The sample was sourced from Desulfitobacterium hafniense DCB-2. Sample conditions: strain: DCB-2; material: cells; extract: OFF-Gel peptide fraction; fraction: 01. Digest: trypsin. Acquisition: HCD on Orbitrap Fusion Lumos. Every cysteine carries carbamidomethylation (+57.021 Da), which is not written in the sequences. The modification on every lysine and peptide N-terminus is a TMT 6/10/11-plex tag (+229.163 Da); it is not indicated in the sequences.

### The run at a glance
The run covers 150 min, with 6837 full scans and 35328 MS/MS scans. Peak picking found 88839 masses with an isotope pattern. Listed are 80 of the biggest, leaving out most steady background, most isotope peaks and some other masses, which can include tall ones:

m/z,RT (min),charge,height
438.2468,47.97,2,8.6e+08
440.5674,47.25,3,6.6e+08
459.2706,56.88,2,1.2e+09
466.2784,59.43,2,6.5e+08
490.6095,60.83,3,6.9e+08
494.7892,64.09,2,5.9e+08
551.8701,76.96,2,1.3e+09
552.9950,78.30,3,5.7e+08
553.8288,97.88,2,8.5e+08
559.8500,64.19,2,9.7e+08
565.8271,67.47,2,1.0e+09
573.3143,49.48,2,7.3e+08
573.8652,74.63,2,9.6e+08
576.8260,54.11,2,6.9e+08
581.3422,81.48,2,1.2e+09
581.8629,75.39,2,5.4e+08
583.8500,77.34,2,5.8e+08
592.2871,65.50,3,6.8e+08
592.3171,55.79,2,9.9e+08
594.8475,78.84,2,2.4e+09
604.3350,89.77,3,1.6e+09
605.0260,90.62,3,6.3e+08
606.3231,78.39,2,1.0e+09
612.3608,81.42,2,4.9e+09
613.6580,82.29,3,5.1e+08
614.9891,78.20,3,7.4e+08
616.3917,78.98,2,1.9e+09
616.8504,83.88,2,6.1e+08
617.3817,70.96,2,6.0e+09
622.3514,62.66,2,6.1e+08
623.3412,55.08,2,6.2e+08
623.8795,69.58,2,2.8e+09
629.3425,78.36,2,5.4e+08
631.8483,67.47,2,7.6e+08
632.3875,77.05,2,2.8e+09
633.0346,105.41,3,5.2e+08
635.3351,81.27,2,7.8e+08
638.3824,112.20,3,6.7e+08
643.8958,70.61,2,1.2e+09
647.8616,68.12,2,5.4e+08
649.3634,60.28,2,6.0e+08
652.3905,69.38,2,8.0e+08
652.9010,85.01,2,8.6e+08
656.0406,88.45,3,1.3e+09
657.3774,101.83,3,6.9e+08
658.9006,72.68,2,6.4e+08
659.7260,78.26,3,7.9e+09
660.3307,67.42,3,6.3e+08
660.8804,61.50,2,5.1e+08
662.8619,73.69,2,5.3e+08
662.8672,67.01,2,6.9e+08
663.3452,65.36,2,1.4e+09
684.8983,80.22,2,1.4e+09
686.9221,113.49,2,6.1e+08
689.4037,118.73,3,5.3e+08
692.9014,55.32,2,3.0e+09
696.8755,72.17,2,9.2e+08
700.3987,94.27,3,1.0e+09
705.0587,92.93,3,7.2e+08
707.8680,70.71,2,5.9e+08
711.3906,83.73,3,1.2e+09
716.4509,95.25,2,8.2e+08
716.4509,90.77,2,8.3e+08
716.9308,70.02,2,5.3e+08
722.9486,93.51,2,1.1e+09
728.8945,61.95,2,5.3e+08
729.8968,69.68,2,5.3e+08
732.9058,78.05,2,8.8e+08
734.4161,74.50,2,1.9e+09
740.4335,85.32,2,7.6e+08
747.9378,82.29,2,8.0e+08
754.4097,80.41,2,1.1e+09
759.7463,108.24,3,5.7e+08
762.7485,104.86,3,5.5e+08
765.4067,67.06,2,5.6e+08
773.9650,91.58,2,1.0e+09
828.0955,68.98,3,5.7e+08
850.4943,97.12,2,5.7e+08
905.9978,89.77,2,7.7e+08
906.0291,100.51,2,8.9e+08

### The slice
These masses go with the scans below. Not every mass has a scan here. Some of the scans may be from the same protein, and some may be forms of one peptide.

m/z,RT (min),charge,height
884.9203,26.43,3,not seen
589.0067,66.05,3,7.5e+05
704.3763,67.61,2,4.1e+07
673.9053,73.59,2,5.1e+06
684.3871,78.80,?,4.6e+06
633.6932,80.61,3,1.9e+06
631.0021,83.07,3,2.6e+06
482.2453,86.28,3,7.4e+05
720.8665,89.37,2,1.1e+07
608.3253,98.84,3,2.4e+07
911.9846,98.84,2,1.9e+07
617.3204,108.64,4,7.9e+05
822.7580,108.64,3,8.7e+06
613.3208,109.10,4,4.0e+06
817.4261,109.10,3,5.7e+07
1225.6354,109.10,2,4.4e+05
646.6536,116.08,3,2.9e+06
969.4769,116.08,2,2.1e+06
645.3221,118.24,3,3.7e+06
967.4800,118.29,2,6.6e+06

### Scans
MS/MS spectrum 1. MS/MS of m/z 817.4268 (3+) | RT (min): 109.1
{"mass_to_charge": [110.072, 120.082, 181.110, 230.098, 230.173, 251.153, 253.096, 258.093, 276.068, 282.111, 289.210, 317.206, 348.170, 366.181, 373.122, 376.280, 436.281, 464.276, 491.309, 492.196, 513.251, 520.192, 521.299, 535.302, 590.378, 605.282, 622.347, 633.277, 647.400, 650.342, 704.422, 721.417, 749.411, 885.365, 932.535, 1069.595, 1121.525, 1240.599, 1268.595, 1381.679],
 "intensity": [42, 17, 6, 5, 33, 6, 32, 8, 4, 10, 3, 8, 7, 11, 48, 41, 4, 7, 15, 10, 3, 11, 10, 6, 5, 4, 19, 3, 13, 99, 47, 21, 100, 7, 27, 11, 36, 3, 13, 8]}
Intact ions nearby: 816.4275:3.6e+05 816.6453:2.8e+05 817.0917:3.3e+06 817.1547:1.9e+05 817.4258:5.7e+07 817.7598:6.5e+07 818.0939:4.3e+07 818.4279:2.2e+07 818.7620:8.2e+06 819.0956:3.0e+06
Assignment: SFGEVPCDFLHDIGGVDK [high, 99%]
Source protein: NADH-quinone oxidoreductase subunit C (nuoC, B8FRK5)
Peak annotations: {"376.28": "y1", "491.31": "y2", "590.38": "y3", "647.40": "y4", "704.42": "y5", "932.54": "y7", "1069.60": "y8", "535.30": "y8^2+", "317.21": "b1", "464.28": "b2", "521.30": "b3", "650.34": "b4", "749.41": "b5", "1121.53": "b8", "1268.60": "b9", "1381.68": "b10", "289.21": "a1", "436.28": "a2", "622.35": "a4", "721.42": "a5", "1240.60": "a9", "230.10": "int. PC-28", "251.15": "int. LH", "253.10": "int. HD", "258.09": "int. PC", "276.07": "int. CD", "366.18": "int. LHD", "373.12": "int. PCD", "513.25": "int. DFLH", "520.19": "int. PCDF", "633.28": "int. PCDFL", "110.07": "imm(H)", "120.08": "imm(F)", "230.17": "intact tag"}

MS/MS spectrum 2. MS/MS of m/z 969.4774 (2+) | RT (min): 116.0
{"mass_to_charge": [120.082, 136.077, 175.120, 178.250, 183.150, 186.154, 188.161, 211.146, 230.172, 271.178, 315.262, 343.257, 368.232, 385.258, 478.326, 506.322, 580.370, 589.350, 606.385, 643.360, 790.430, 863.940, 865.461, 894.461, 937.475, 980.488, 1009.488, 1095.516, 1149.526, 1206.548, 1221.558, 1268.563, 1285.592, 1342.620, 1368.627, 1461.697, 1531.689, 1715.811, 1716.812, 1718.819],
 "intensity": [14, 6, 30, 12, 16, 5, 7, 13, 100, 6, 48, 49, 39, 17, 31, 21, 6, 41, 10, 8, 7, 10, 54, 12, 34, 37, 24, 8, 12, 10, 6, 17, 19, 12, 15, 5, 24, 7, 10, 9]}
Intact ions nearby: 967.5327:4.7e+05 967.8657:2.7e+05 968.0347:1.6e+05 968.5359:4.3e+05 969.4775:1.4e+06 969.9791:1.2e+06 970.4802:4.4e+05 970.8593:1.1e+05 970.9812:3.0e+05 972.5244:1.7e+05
Assignment: IYM[Oxidation]W[Trp->Kynurenin]DDFEGFPLR [fairly high, 90%]
Source protein: NADH-quinone oxidoreductase subunit C (nuoC, B8FRK5)
Peak annotations: {"175.12": "y1", "385.26": "y3", "589.35": "y5", "865.46": "y7", "980.49": "y8", "1095.52": "y9", "1285.59": "y10", "343.26": "b1", "506.32": "b2", "271.18": "y2-17", "368.23": "y3-17", "1268.56": "y10-17", "1368.63": "y11-64", "1531.69": "y12-64", "894.46": "b5-64", "1009.49": "b6-64", "1342.62": "b9-64", "315.26": "a1", "478.33": "a2", "937.48": "prec-64^2+", "183.15": "int. PL-28", "211.15": "int. PL", "120.08": "imm(F)", "136.08": "imm(Y)", "230.17": "intact tag"}

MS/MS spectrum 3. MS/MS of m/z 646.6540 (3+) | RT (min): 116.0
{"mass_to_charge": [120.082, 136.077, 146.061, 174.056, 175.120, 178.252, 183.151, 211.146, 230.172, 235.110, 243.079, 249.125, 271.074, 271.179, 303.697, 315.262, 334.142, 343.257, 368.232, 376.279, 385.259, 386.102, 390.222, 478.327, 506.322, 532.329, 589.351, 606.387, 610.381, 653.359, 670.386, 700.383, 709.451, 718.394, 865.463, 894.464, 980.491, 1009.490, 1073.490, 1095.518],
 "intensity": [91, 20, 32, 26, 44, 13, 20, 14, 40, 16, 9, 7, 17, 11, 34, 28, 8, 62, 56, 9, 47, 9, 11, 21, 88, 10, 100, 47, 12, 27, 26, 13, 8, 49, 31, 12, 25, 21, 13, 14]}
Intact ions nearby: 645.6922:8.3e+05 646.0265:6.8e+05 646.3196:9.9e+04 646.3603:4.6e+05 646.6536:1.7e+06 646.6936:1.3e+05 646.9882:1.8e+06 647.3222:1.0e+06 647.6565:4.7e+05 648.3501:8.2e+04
Same neutral mass as scan 2, at another charge and at about the same time. The peaks in common include scan 2's b1, b2, y1, y3, y5, y7, y8 and y9.
Assignment: IYM[Oxidation]W[Trp->Kynurenin]DDFEGFPLR [fairly high, 90%]
Source protein: NADH-quinone oxidoreductase subunit C (nuoC, B8FRK5)
Peak annotations: {"175.12": "y1", "385.26": "y3", "532.33": "y4", "589.35": "y5", "718.39": "y6", "865.46": "y7", "980.49": "y8", "1095.52": "y9", "343.26": "b1", "506.32": "b2", "653.36": "b3", "1073.49": "b6", "271.18": "y2-17", "368.23": "y3-17", "700.38": "y6-18", "894.46": "b5-64", "1009.49": "b6-64", "315.26": "a1", "478.33": "a2", "183.15": "int. PL-28", "211.15": "int. PL", "334.14": "int. FEG", "120.08": "imm(F)", "136.08": "imm(Y)", "230.17": "intact tag"}

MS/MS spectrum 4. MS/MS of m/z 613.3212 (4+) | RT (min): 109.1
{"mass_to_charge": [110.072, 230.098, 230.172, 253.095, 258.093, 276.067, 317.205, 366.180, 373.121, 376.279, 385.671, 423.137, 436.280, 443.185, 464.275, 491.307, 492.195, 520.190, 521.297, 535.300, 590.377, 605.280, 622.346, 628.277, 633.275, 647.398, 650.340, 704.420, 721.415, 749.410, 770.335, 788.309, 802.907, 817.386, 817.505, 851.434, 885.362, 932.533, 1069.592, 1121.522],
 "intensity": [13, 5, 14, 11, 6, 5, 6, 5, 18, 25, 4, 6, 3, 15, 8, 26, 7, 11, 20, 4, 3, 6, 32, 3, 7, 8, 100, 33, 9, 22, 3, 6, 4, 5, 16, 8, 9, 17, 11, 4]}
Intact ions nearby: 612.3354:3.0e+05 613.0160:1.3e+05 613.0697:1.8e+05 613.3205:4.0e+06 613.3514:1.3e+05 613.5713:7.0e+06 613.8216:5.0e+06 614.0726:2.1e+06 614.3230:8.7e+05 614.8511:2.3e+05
The same neutral mass as scan 1, at another charge and at about the same time. Shared peaks include that scan's y1, y2, y3, y4, y5, y7, y8 and y8^2+.
Assignment: SFGEVPCDFLHDIGGVDK [high, 99%]
Source protein: NADH-quinone oxidoreductase subunit C (nuoC, B8FRK5)
Peak annotations: {"376.28": "y1", "491.31": "y2", "590.38": "y3", "647.40": "y4", "704.42": "y5", "817.51": "y6", "932.53": "y7", "1069.59": "y8", "535.30": "y8^2+", "802.91": "y12^2+", "851.43": "y13^2+", "317.21": "b1", "464.28": "b2", "521.30": "b3", "650.34": "b4", "749.41": "b5", "1121.52": "b8", "817.39": "b12^2+", "436.28": "a2", "622.35": "a4", "721.42": "a5", "230.10": "int. PC-28", "253.10": "int. HD", "258.09": "int. PC", "276.07": "int. CD", "366.18": "int. LHD", "373.12": "int. PCD", "423.14": "int. CDF", "520.19": "int. PCDF", "633.28": "int. PCDFL", "770.34": "int. PCDFLH", "110.07": "imm(H)", "230.17": "intact tag"}

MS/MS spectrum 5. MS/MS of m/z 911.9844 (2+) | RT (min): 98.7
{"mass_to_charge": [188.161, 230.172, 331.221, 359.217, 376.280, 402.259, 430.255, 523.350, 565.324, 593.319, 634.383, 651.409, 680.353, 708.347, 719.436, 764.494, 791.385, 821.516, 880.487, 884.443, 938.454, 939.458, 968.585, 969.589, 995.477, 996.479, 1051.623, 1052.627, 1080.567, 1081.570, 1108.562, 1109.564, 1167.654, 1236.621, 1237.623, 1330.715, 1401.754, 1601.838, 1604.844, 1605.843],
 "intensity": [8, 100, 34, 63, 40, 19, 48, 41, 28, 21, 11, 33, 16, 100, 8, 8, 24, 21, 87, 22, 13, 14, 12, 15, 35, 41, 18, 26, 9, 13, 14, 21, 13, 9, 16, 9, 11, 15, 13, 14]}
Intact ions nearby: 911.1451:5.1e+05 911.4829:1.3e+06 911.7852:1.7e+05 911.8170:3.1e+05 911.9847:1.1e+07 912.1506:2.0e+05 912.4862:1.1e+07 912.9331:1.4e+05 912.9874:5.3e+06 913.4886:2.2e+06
Assignment: EAYDM[Oxidation]FGIQFK [high, 99%]
Source protein: NADH-quinone oxidoreductase subunit C (nuoC, B8FRK5)
Peak annotations: {"376.28": "y1", "523.35": "y2", "651.41": "y3", "764.49": "y4", "821.52": "y5", "968.59": "y6", "359.22": "b1", "430.26": "b2", "593.32": "b3", "708.35": "b4", "634.38": "y3-17", "1051.62": "y7-64", "791.39": "b5-64", "938.45": "b6-64", "995.48": "b7-64", "1108.56": "b8-64", "1236.62": "b9-64", "331.22": "a1", "402.26": "a2", "565.32": "a3", "680.35": "a4", "230.17": "intact tag", "939.46": "b6-64 isotope", "996.48": "b7-64 isotope"}

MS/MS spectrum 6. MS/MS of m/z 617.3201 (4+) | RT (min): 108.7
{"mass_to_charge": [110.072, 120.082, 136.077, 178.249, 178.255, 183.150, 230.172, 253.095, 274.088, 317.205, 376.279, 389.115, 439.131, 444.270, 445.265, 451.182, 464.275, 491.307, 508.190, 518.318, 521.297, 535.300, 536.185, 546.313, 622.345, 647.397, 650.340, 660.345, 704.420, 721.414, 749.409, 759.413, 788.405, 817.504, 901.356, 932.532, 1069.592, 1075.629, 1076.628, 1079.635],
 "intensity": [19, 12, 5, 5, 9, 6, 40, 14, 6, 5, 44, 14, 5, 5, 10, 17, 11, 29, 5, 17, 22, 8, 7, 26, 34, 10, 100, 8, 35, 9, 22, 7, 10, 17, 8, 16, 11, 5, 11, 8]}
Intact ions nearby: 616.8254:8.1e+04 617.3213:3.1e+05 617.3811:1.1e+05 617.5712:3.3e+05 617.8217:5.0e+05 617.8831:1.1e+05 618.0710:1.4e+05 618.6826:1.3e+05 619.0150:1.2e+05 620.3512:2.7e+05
Compared with scan 1, this peptide measures about 15.99 Da heavier. Shared peaks include scan 1's b5, y1, y2, y4, y5, y7, y8 and y8^2+.
Assignment: SFGEVP[Oxidation]CDFLHDIGGVDK [medium, 70%]
Source protein: NADH-quinone oxidoreductase subunit C (nuoC, B8FRK5), if the peptide is right
Peak annotations: {"376.28": "y1", "491.31": "y2", "647.40": "y4", "704.42": "y5", "817.50": "y6", "932.53": "y7", "1069.59": "y8", "535.30": "y8^2+", "317.21": "b1", "464.28": "b2", "521.30": "b3", "650.34": "b4", "749.41": "b5", "622.35": "a4", "721.41": "a5", "253.10": "int. HD", "274.09": "int. P[Oxidation]C", "389.12": "int. P[Oxidation]CD", "536.19": "int. P[Oxidation]CDF", "110.07": "imm(H)", "120.08": "imm(F)", "230.17": "intact tag"}

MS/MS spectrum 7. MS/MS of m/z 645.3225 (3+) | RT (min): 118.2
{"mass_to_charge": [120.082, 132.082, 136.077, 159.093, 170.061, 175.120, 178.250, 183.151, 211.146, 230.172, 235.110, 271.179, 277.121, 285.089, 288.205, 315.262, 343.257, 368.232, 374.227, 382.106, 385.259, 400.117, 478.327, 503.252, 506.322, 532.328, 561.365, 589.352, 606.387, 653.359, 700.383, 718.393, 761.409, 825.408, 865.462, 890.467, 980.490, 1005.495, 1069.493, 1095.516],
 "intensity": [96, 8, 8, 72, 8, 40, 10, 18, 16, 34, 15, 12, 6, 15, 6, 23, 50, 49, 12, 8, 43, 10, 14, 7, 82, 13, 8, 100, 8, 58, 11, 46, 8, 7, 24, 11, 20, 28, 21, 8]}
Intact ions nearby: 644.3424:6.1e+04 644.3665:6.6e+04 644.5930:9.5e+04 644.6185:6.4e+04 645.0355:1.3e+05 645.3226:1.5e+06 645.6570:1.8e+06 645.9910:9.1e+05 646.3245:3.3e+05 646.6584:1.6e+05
Relative to scan 3, this peptide measures about 3.99 Da lighter. The peaks in common include that scan's y1, y3, y4, y5, y6, y7, y8 and y9. Shifted by that mass: scan 3's b6 to 1069.49.
Assignment: IYM[Oxidation]WDDFEGFPLR [high, 99%]
Source protein: NADH-quinone oxidoreductase subunit C (nuoC, B8FRK5)
Peak annotations: {"175.12": "y1", "288.21": "y2", "385.26": "y3", "532.33": "y4", "589.35": "y5", "718.39": "y6", "865.46": "y7", "980.49": "y8", "1095.52": "y9", "343.26": "b1", "506.32": "b2", "653.36": "b3", "1069.49": "b6", "271.18": "y2-17", "368.23": "y3-17", "700.38": "y6-18", "890.47": "b5-64", "1005.50": "b6-64", "315.26": "a1", "478.33": "a2", "183.15": "int. PL-28", "211.15": "int. PL", "277.12": "int. FE", "120.08": "imm(F)", "136.08": "imm(Y)", "159.09": "imm(W)", "230.17": "intact tag"}

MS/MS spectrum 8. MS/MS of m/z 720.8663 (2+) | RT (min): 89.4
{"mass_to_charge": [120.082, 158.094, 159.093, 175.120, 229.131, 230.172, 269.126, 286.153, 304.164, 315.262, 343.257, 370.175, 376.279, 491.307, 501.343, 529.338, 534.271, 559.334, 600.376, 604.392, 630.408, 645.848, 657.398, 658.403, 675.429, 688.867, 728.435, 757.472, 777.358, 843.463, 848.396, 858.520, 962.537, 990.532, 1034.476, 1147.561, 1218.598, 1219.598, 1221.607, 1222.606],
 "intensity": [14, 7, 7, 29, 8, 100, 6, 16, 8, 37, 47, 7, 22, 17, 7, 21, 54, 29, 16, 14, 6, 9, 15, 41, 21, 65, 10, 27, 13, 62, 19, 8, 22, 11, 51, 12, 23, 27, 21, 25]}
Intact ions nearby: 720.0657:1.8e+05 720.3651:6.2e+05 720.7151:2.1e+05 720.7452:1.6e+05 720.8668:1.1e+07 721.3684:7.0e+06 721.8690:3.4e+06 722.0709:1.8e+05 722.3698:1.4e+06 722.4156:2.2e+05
Assignment: IWAGADFM[Oxidation]ER [high, 99%]
Source protein: NADH-quinone oxidoreductase subunit C (nuoC, B8FRK5)
Peak annotations: {"175.12": "y1", "304.16": "y2", "343.26": "b1", "529.34": "b2", "600.38": "b3", "657.40": "b4", "728.44": "b5", "843.46": "b6", "990.53": "b7", "158.09": "y1-17", "286.15": "y2-18", "534.27": "y4-64", "777.36": "y7-64", "848.40": "y8-64", "1034.48": "y9-64", "315.26": "a1", "501.34": "a2", "962.54": "a7", "688.87": "prec-64^2+", "120.08": "imm(F)", "159.09": "imm(W)", "230.17": "intact tag"}
Probable second peptide in the scan: LSEVVTNNGGADVAIDK (3+), giving y1 376.28, y2 491.31, b3 559.33, y3 604.39, b4 658.40, y4 675.43, b5 757.47, b6 858.52

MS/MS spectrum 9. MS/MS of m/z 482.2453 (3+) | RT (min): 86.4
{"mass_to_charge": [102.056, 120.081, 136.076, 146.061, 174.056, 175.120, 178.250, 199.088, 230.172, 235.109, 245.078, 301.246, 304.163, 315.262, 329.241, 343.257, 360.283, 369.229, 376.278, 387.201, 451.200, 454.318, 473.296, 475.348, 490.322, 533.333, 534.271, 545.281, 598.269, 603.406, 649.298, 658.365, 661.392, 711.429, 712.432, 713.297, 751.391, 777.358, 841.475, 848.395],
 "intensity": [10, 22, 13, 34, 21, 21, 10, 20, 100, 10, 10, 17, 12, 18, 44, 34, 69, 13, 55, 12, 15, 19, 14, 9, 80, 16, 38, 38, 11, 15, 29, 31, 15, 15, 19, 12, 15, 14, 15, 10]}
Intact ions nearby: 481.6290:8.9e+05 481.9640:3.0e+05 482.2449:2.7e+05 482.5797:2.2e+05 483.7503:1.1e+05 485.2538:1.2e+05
Relative to scan 8, this peptide measures about 4.00 Da heavier. The peaks in common include that scan's b1, y1 and y2. Moved by the same mass: that scan's b2 to 533.33, b4 to 661.39.
Assignment: IW[Trp->Kynurenin]AGADFM[Oxidation]ER [fairly high, 90%]
Source protein: NADH-quinone oxidoreductase subunit C (nuoC, B8FRK5)
Peak annotations: {"175.12": "y1", "304.16": "y2", "451.20": "y3", "598.27": "y4", "713.30": "y5", "343.26": "b1", "533.33": "b2", "661.39": "b4", "387.20": "y3-64", "534.27": "y4-64", "649.30": "y5-64", "777.36": "y7-64", "848.40": "y8-64", "315.26": "a1", "102.06": "imm(E)", "120.08": "imm(F)", "230.17": "intact tag"}

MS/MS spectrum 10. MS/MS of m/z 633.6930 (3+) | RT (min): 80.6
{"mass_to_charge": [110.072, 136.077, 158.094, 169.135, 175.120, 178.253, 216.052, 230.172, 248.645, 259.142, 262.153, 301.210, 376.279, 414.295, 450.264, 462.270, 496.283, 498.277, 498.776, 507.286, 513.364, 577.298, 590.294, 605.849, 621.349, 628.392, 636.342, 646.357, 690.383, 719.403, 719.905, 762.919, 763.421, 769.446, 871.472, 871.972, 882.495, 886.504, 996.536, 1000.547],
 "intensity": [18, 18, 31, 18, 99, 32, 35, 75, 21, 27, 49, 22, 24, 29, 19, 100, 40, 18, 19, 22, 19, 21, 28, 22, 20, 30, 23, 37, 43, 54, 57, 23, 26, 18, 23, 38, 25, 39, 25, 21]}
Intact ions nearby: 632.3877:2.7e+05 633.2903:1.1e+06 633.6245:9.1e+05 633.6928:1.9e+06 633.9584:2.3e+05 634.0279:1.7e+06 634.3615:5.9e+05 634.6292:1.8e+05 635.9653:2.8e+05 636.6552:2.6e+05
Assignment: AIVDRDNPVIDSVTR [high, 99%]
Source protein: NADH-quinone oxidoreductase subunit C (nuoC, B8FRK5)
Peak annotations: {"175.12": "y1", "462.27": "y4", "577.30": "y5", "690.38": "y6", "886.50": "y8", "1000.55": "y9", "636.34": "y11^2+", "301.21": "b1", "414.30": "b2", "513.36": "b3", "628.39": "b4", "450.26": "b6^2+", "507.29": "b7^2+", "719.40": "b11^2+", "762.92": "b12^2+", "158.09": "y1-17", "259.14": "y2-17", "882.50": "b6-17", "996.54": "b7-17", "498.28": "b7-18^2+", "498.78": "b7-17^2+", "230.17": "intact tag", "719.91": "b11^2+ isotope", "763.42": "b12^2+ isotope"}

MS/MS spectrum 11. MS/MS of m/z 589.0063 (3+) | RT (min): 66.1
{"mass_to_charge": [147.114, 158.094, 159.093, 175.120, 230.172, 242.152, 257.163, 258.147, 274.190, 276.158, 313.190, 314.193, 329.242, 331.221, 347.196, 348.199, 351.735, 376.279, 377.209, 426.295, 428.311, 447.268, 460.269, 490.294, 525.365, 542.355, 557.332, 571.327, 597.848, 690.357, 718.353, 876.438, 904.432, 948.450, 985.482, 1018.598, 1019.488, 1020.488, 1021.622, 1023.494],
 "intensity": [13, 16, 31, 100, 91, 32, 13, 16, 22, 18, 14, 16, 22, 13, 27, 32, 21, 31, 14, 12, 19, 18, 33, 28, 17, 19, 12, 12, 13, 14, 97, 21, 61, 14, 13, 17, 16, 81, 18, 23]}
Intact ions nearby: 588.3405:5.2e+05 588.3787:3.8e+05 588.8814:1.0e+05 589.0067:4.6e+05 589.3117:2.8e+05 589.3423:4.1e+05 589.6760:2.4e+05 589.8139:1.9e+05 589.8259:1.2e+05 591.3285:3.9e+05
Assignment: KDYVTEPAEVR [medium, 75%]
Source protein: NADH-quinone oxidoreductase subunit C (nuoC, B8FRK5), if the peptide is right
Peak annotations: {"175.12": "y1", "274.19": "y2", "571.33": "y5", "351.74": "b2^2+", "597.85": "b6^2+", "158.09": "y1-17", "257.16": "y2-17", "230.17": "intact tag"}

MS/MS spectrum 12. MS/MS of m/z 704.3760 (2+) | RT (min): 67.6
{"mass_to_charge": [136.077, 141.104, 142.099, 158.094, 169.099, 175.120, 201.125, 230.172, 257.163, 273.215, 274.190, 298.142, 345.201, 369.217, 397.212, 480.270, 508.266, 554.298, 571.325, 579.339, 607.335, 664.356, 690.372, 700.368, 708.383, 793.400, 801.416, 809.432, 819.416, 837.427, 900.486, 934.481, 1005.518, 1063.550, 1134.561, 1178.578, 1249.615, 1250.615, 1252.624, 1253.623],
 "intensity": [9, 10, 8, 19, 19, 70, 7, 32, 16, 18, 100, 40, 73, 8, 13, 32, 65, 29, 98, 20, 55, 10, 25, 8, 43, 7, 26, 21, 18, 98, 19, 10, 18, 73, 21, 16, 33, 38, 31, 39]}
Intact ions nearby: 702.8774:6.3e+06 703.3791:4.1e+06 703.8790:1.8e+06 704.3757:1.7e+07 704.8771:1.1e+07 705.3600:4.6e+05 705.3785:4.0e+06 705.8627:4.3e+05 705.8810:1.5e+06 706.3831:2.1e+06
Assignment: DYVTEPAEVR [high, 99%]
Source protein: NADH-quinone oxidoreductase subunit C (nuoC, B8FRK5)
Peak annotations: {"175.12": "y1", "274.19": "y2", "571.33": "y5", "700.37": "y6", "801.42": "y7", "900.49": "y8", "1063.55": "y9", "345.20": "b1", "508.27": "b2", "607.34": "b3", "708.38": "b4", "837.43": "b5", "934.48": "b6", "1005.52": "b7", "1134.56": "b8", "158.09": "y1-17", "257.16": "y2-17", "554.30": "y5-17", "690.37": "b4-18", "819.42": "b5-18", "480.27": "a2", "579.34": "a3", "809.43": "a5", "141.10": "int. PA-28", "169.10": "int. PA", "201.13": "int. VT", "298.14": "int. EPA", "397.21": "int. PAEV", "136.08": "imm(Y)", "230.17": "intact tag"}

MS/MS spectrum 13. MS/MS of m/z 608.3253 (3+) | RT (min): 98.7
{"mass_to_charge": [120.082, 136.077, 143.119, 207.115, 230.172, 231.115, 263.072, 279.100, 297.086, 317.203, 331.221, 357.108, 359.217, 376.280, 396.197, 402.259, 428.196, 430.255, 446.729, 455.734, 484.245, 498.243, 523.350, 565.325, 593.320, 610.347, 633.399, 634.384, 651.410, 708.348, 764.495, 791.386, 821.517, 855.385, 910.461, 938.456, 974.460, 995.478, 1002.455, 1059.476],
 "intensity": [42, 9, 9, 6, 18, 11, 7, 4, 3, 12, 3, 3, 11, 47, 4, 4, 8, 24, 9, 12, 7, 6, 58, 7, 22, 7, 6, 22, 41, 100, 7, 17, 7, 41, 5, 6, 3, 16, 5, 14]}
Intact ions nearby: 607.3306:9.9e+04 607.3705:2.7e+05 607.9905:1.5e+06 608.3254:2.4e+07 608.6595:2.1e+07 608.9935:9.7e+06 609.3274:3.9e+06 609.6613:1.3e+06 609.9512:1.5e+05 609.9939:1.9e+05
The same neutral mass as scan 5, in a different charge state and at about the same time. Shared peaks include that scan's b2, b3, b4, y1, y2, y3, y4 and y5.
Assignment: EAYDM[Oxidation]FGIQFK [high, 99%]
Source protein: NADH-quinone oxidoreductase subunit C (nuoC, B8FRK5)
Peak annotations: {"376.28": "y1", "523.35": "y2", "651.41": "y3", "764.50": "y4", "821.52": "y5", "359.22": "b1", "430.26": "b2", "593.32": "b3", "708.35": "b4", "855.39": "b5", "1002.46": "b6", "1059.48": "b7", "633.40": "y3-18", "634.38": "y3-17", "791.39": "b5-64", "938.46": "b6-64", "995.48": "b7-64", "331.22": "a1", "402.26": "a2", "565.33": "a3", "974.46": "a6", "263.07": "int. DM[Oxidation]", "279.10": "int. YD", "120.08": "imm(F)", "136.08": "imm(Y)", "230.17": "intact tag"}

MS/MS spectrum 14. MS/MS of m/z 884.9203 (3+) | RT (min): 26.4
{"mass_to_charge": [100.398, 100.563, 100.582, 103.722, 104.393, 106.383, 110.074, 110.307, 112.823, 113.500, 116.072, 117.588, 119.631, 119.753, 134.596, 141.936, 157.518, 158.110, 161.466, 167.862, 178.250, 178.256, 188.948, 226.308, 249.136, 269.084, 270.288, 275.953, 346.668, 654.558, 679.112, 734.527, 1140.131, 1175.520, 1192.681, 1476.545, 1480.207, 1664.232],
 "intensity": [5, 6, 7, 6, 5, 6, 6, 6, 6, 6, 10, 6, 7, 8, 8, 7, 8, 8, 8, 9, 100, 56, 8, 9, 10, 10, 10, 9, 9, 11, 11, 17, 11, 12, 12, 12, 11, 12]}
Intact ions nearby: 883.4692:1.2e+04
Assignment: none found

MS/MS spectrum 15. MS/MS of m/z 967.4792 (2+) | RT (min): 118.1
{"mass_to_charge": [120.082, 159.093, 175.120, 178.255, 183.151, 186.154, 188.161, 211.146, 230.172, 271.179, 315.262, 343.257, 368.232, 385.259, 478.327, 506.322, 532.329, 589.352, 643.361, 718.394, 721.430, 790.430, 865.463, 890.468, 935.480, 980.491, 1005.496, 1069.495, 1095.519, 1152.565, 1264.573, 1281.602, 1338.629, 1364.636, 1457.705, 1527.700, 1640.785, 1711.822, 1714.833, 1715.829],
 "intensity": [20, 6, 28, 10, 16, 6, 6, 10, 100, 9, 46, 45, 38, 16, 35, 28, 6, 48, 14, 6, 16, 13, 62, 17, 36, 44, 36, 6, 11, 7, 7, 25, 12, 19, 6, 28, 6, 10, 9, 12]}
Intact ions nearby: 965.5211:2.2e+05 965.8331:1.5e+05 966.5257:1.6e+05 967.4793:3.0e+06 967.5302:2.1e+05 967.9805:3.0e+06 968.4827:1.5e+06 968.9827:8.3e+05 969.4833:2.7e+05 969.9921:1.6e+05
Same neutral mass as scan 7, at another charge and at about the same time. The peaks in common include that scan's y1, y3, y4, y5, y6, y7, y8 and y9.
Assignment: IYM[Oxidation]WDDFEGFPLR [high, 99%]
Source protein: NADH-quinone oxidoreductase subunit C (nuoC, B8FRK5)
Peak annotations: {"175.12": "y1", "385.26": "y3", "532.33": "y4", "589.35": "y5", "718.39": "y6", "865.46": "y7", "980.49": "y8", "1095.52": "y9", "1281.60": "y10", "343.26": "b1", "506.32": "b2", "1069.50": "b6", "271.18": "y2-17", "368.23": "y3-17", "1264.57": "y10-17", "1364.64": "y11-64", "1527.70": "y12-64", "890.47": "b5-64", "1005.50": "b6-64", "1152.57": "b7-64", "1338.63": "b9-64", "315.26": "a1", "478.33": "a2", "935.48": "prec-64^2+", "183.15": "int. PL-28", "211.15": "int. PL", "120.08": "imm(F)", "159.09": "imm(W)", "230.17": "intact tag"}

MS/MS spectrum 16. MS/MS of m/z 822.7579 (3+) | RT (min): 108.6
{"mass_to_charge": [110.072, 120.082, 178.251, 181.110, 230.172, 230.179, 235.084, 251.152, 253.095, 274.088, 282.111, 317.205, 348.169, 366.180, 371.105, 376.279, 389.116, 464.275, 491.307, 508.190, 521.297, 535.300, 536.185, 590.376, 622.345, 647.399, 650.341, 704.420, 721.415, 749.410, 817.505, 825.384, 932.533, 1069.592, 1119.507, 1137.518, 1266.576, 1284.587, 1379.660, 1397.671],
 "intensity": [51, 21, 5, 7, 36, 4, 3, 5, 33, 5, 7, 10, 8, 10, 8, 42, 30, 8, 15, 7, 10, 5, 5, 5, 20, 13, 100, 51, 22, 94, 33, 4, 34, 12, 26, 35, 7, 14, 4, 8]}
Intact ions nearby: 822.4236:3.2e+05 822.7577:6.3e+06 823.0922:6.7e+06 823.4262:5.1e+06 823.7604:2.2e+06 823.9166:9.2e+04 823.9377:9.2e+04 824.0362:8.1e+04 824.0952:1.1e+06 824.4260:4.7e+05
Compared with scan 1, the neutral mass is about 15.99 Da heavier. Shared peaks include scan 1's y1, y2, y3, y4, y5, y7, y8 and y8^2+. Moved by the same mass: that scan's b8 to 1137.52, b9 to 1284.59, b10 to 1397.67.
Assignment: SFGEVP[Oxidation]CDFLHDIGGVDK [medium, 75%]
Source protein: NADH-quinone oxidoreductase subunit C (nuoC, B8FRK5), if the peptide is right
Peak annotations: {"376.28": "y1", "491.31": "y2", "590.38": "y3", "647.40": "y4", "704.42": "y5", "817.51": "y6", "932.53": "y7", "1069.59": "y8", "535.30": "y8^2+", "317.21": "b1", "464.28": "b2", "521.30": "b3", "650.34": "b4", "749.41": "b5", "1137.52": "b8", "1284.59": "b9", "1397.67": "b10", "825.38": "b12^2+", "1119.51": "b8-18", "1266.58": "b9-18", "1379.66": "b10-18", "622.35": "a4", "721.42": "a5", "251.15": "int. LH", "253.10": "int. HD", "274.09": "int. P[Oxidation]C", "366.18": "int. LHD", "389.12": "int. P[Oxidation]CD", "536.19": "int. P[Oxidation]CDF", "110.07": "imm(H)", "120.08": "imm(F)", "230.17": "intact tag"}

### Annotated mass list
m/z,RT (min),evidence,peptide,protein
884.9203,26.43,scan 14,not assigned,-
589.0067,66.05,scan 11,KDYVTEPAEVR (uncertain),"nuoC, if the peptide is right"
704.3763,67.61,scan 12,DYVTEPAEVR,nuoC
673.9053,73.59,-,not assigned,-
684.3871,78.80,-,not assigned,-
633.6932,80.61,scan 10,AIVDRDNPVIDSVTR,nuoC
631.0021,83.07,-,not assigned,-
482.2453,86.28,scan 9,IW[Trp->Kynurenin]AGADFM[Oxidation]ER,nuoC
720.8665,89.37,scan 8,IWAGADFM[Oxidation]ER,nuoC
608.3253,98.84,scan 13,EAYDM[Oxidation]FGIQFK,nuoC
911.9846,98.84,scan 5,EAYDM[Oxidation]FGIQFK,nuoC
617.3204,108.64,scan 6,SFGEVP[Oxidation]CDFLHDIGGVDK (uncertain),"nuoC, if the peptide is right"
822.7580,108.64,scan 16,SFGEVP[Oxidation]CDFLHDIGGVDK (uncertain),"nuoC, if the peptide is right"
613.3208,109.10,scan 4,SFGEVPCDFLHDIGGVDK,nuoC
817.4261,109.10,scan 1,SFGEVPCDFLHDIGGVDK,nuoC
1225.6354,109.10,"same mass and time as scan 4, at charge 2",SFGEVPCDFLHDIGGVDK,nuoC
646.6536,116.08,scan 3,IYM[Oxidation]W[Trp->Kynurenin]DDFEGFPLR,nuoC
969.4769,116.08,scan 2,IYM[Oxidation]W[Trp->Kynurenin]DDFEGFPLR,nuoC
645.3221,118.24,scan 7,IYM[Oxidation]WDDFEGFPLR,nuoC
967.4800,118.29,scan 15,IYM[Oxidation]WDDFEGFPLR,nuoC

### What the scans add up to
- Scans 1, 2, 3, 4, 5, 7, 8, 9, 10, 12, 13 and 15: 6 peptides of NADH-quinone oxidoreductase subunit C (nuoC, B8FRK5). These scans cover residues 47-64, 87-122, 130-142 and 144-153 of its 163 residues. Scans 6, 11 and 16 may belong here too.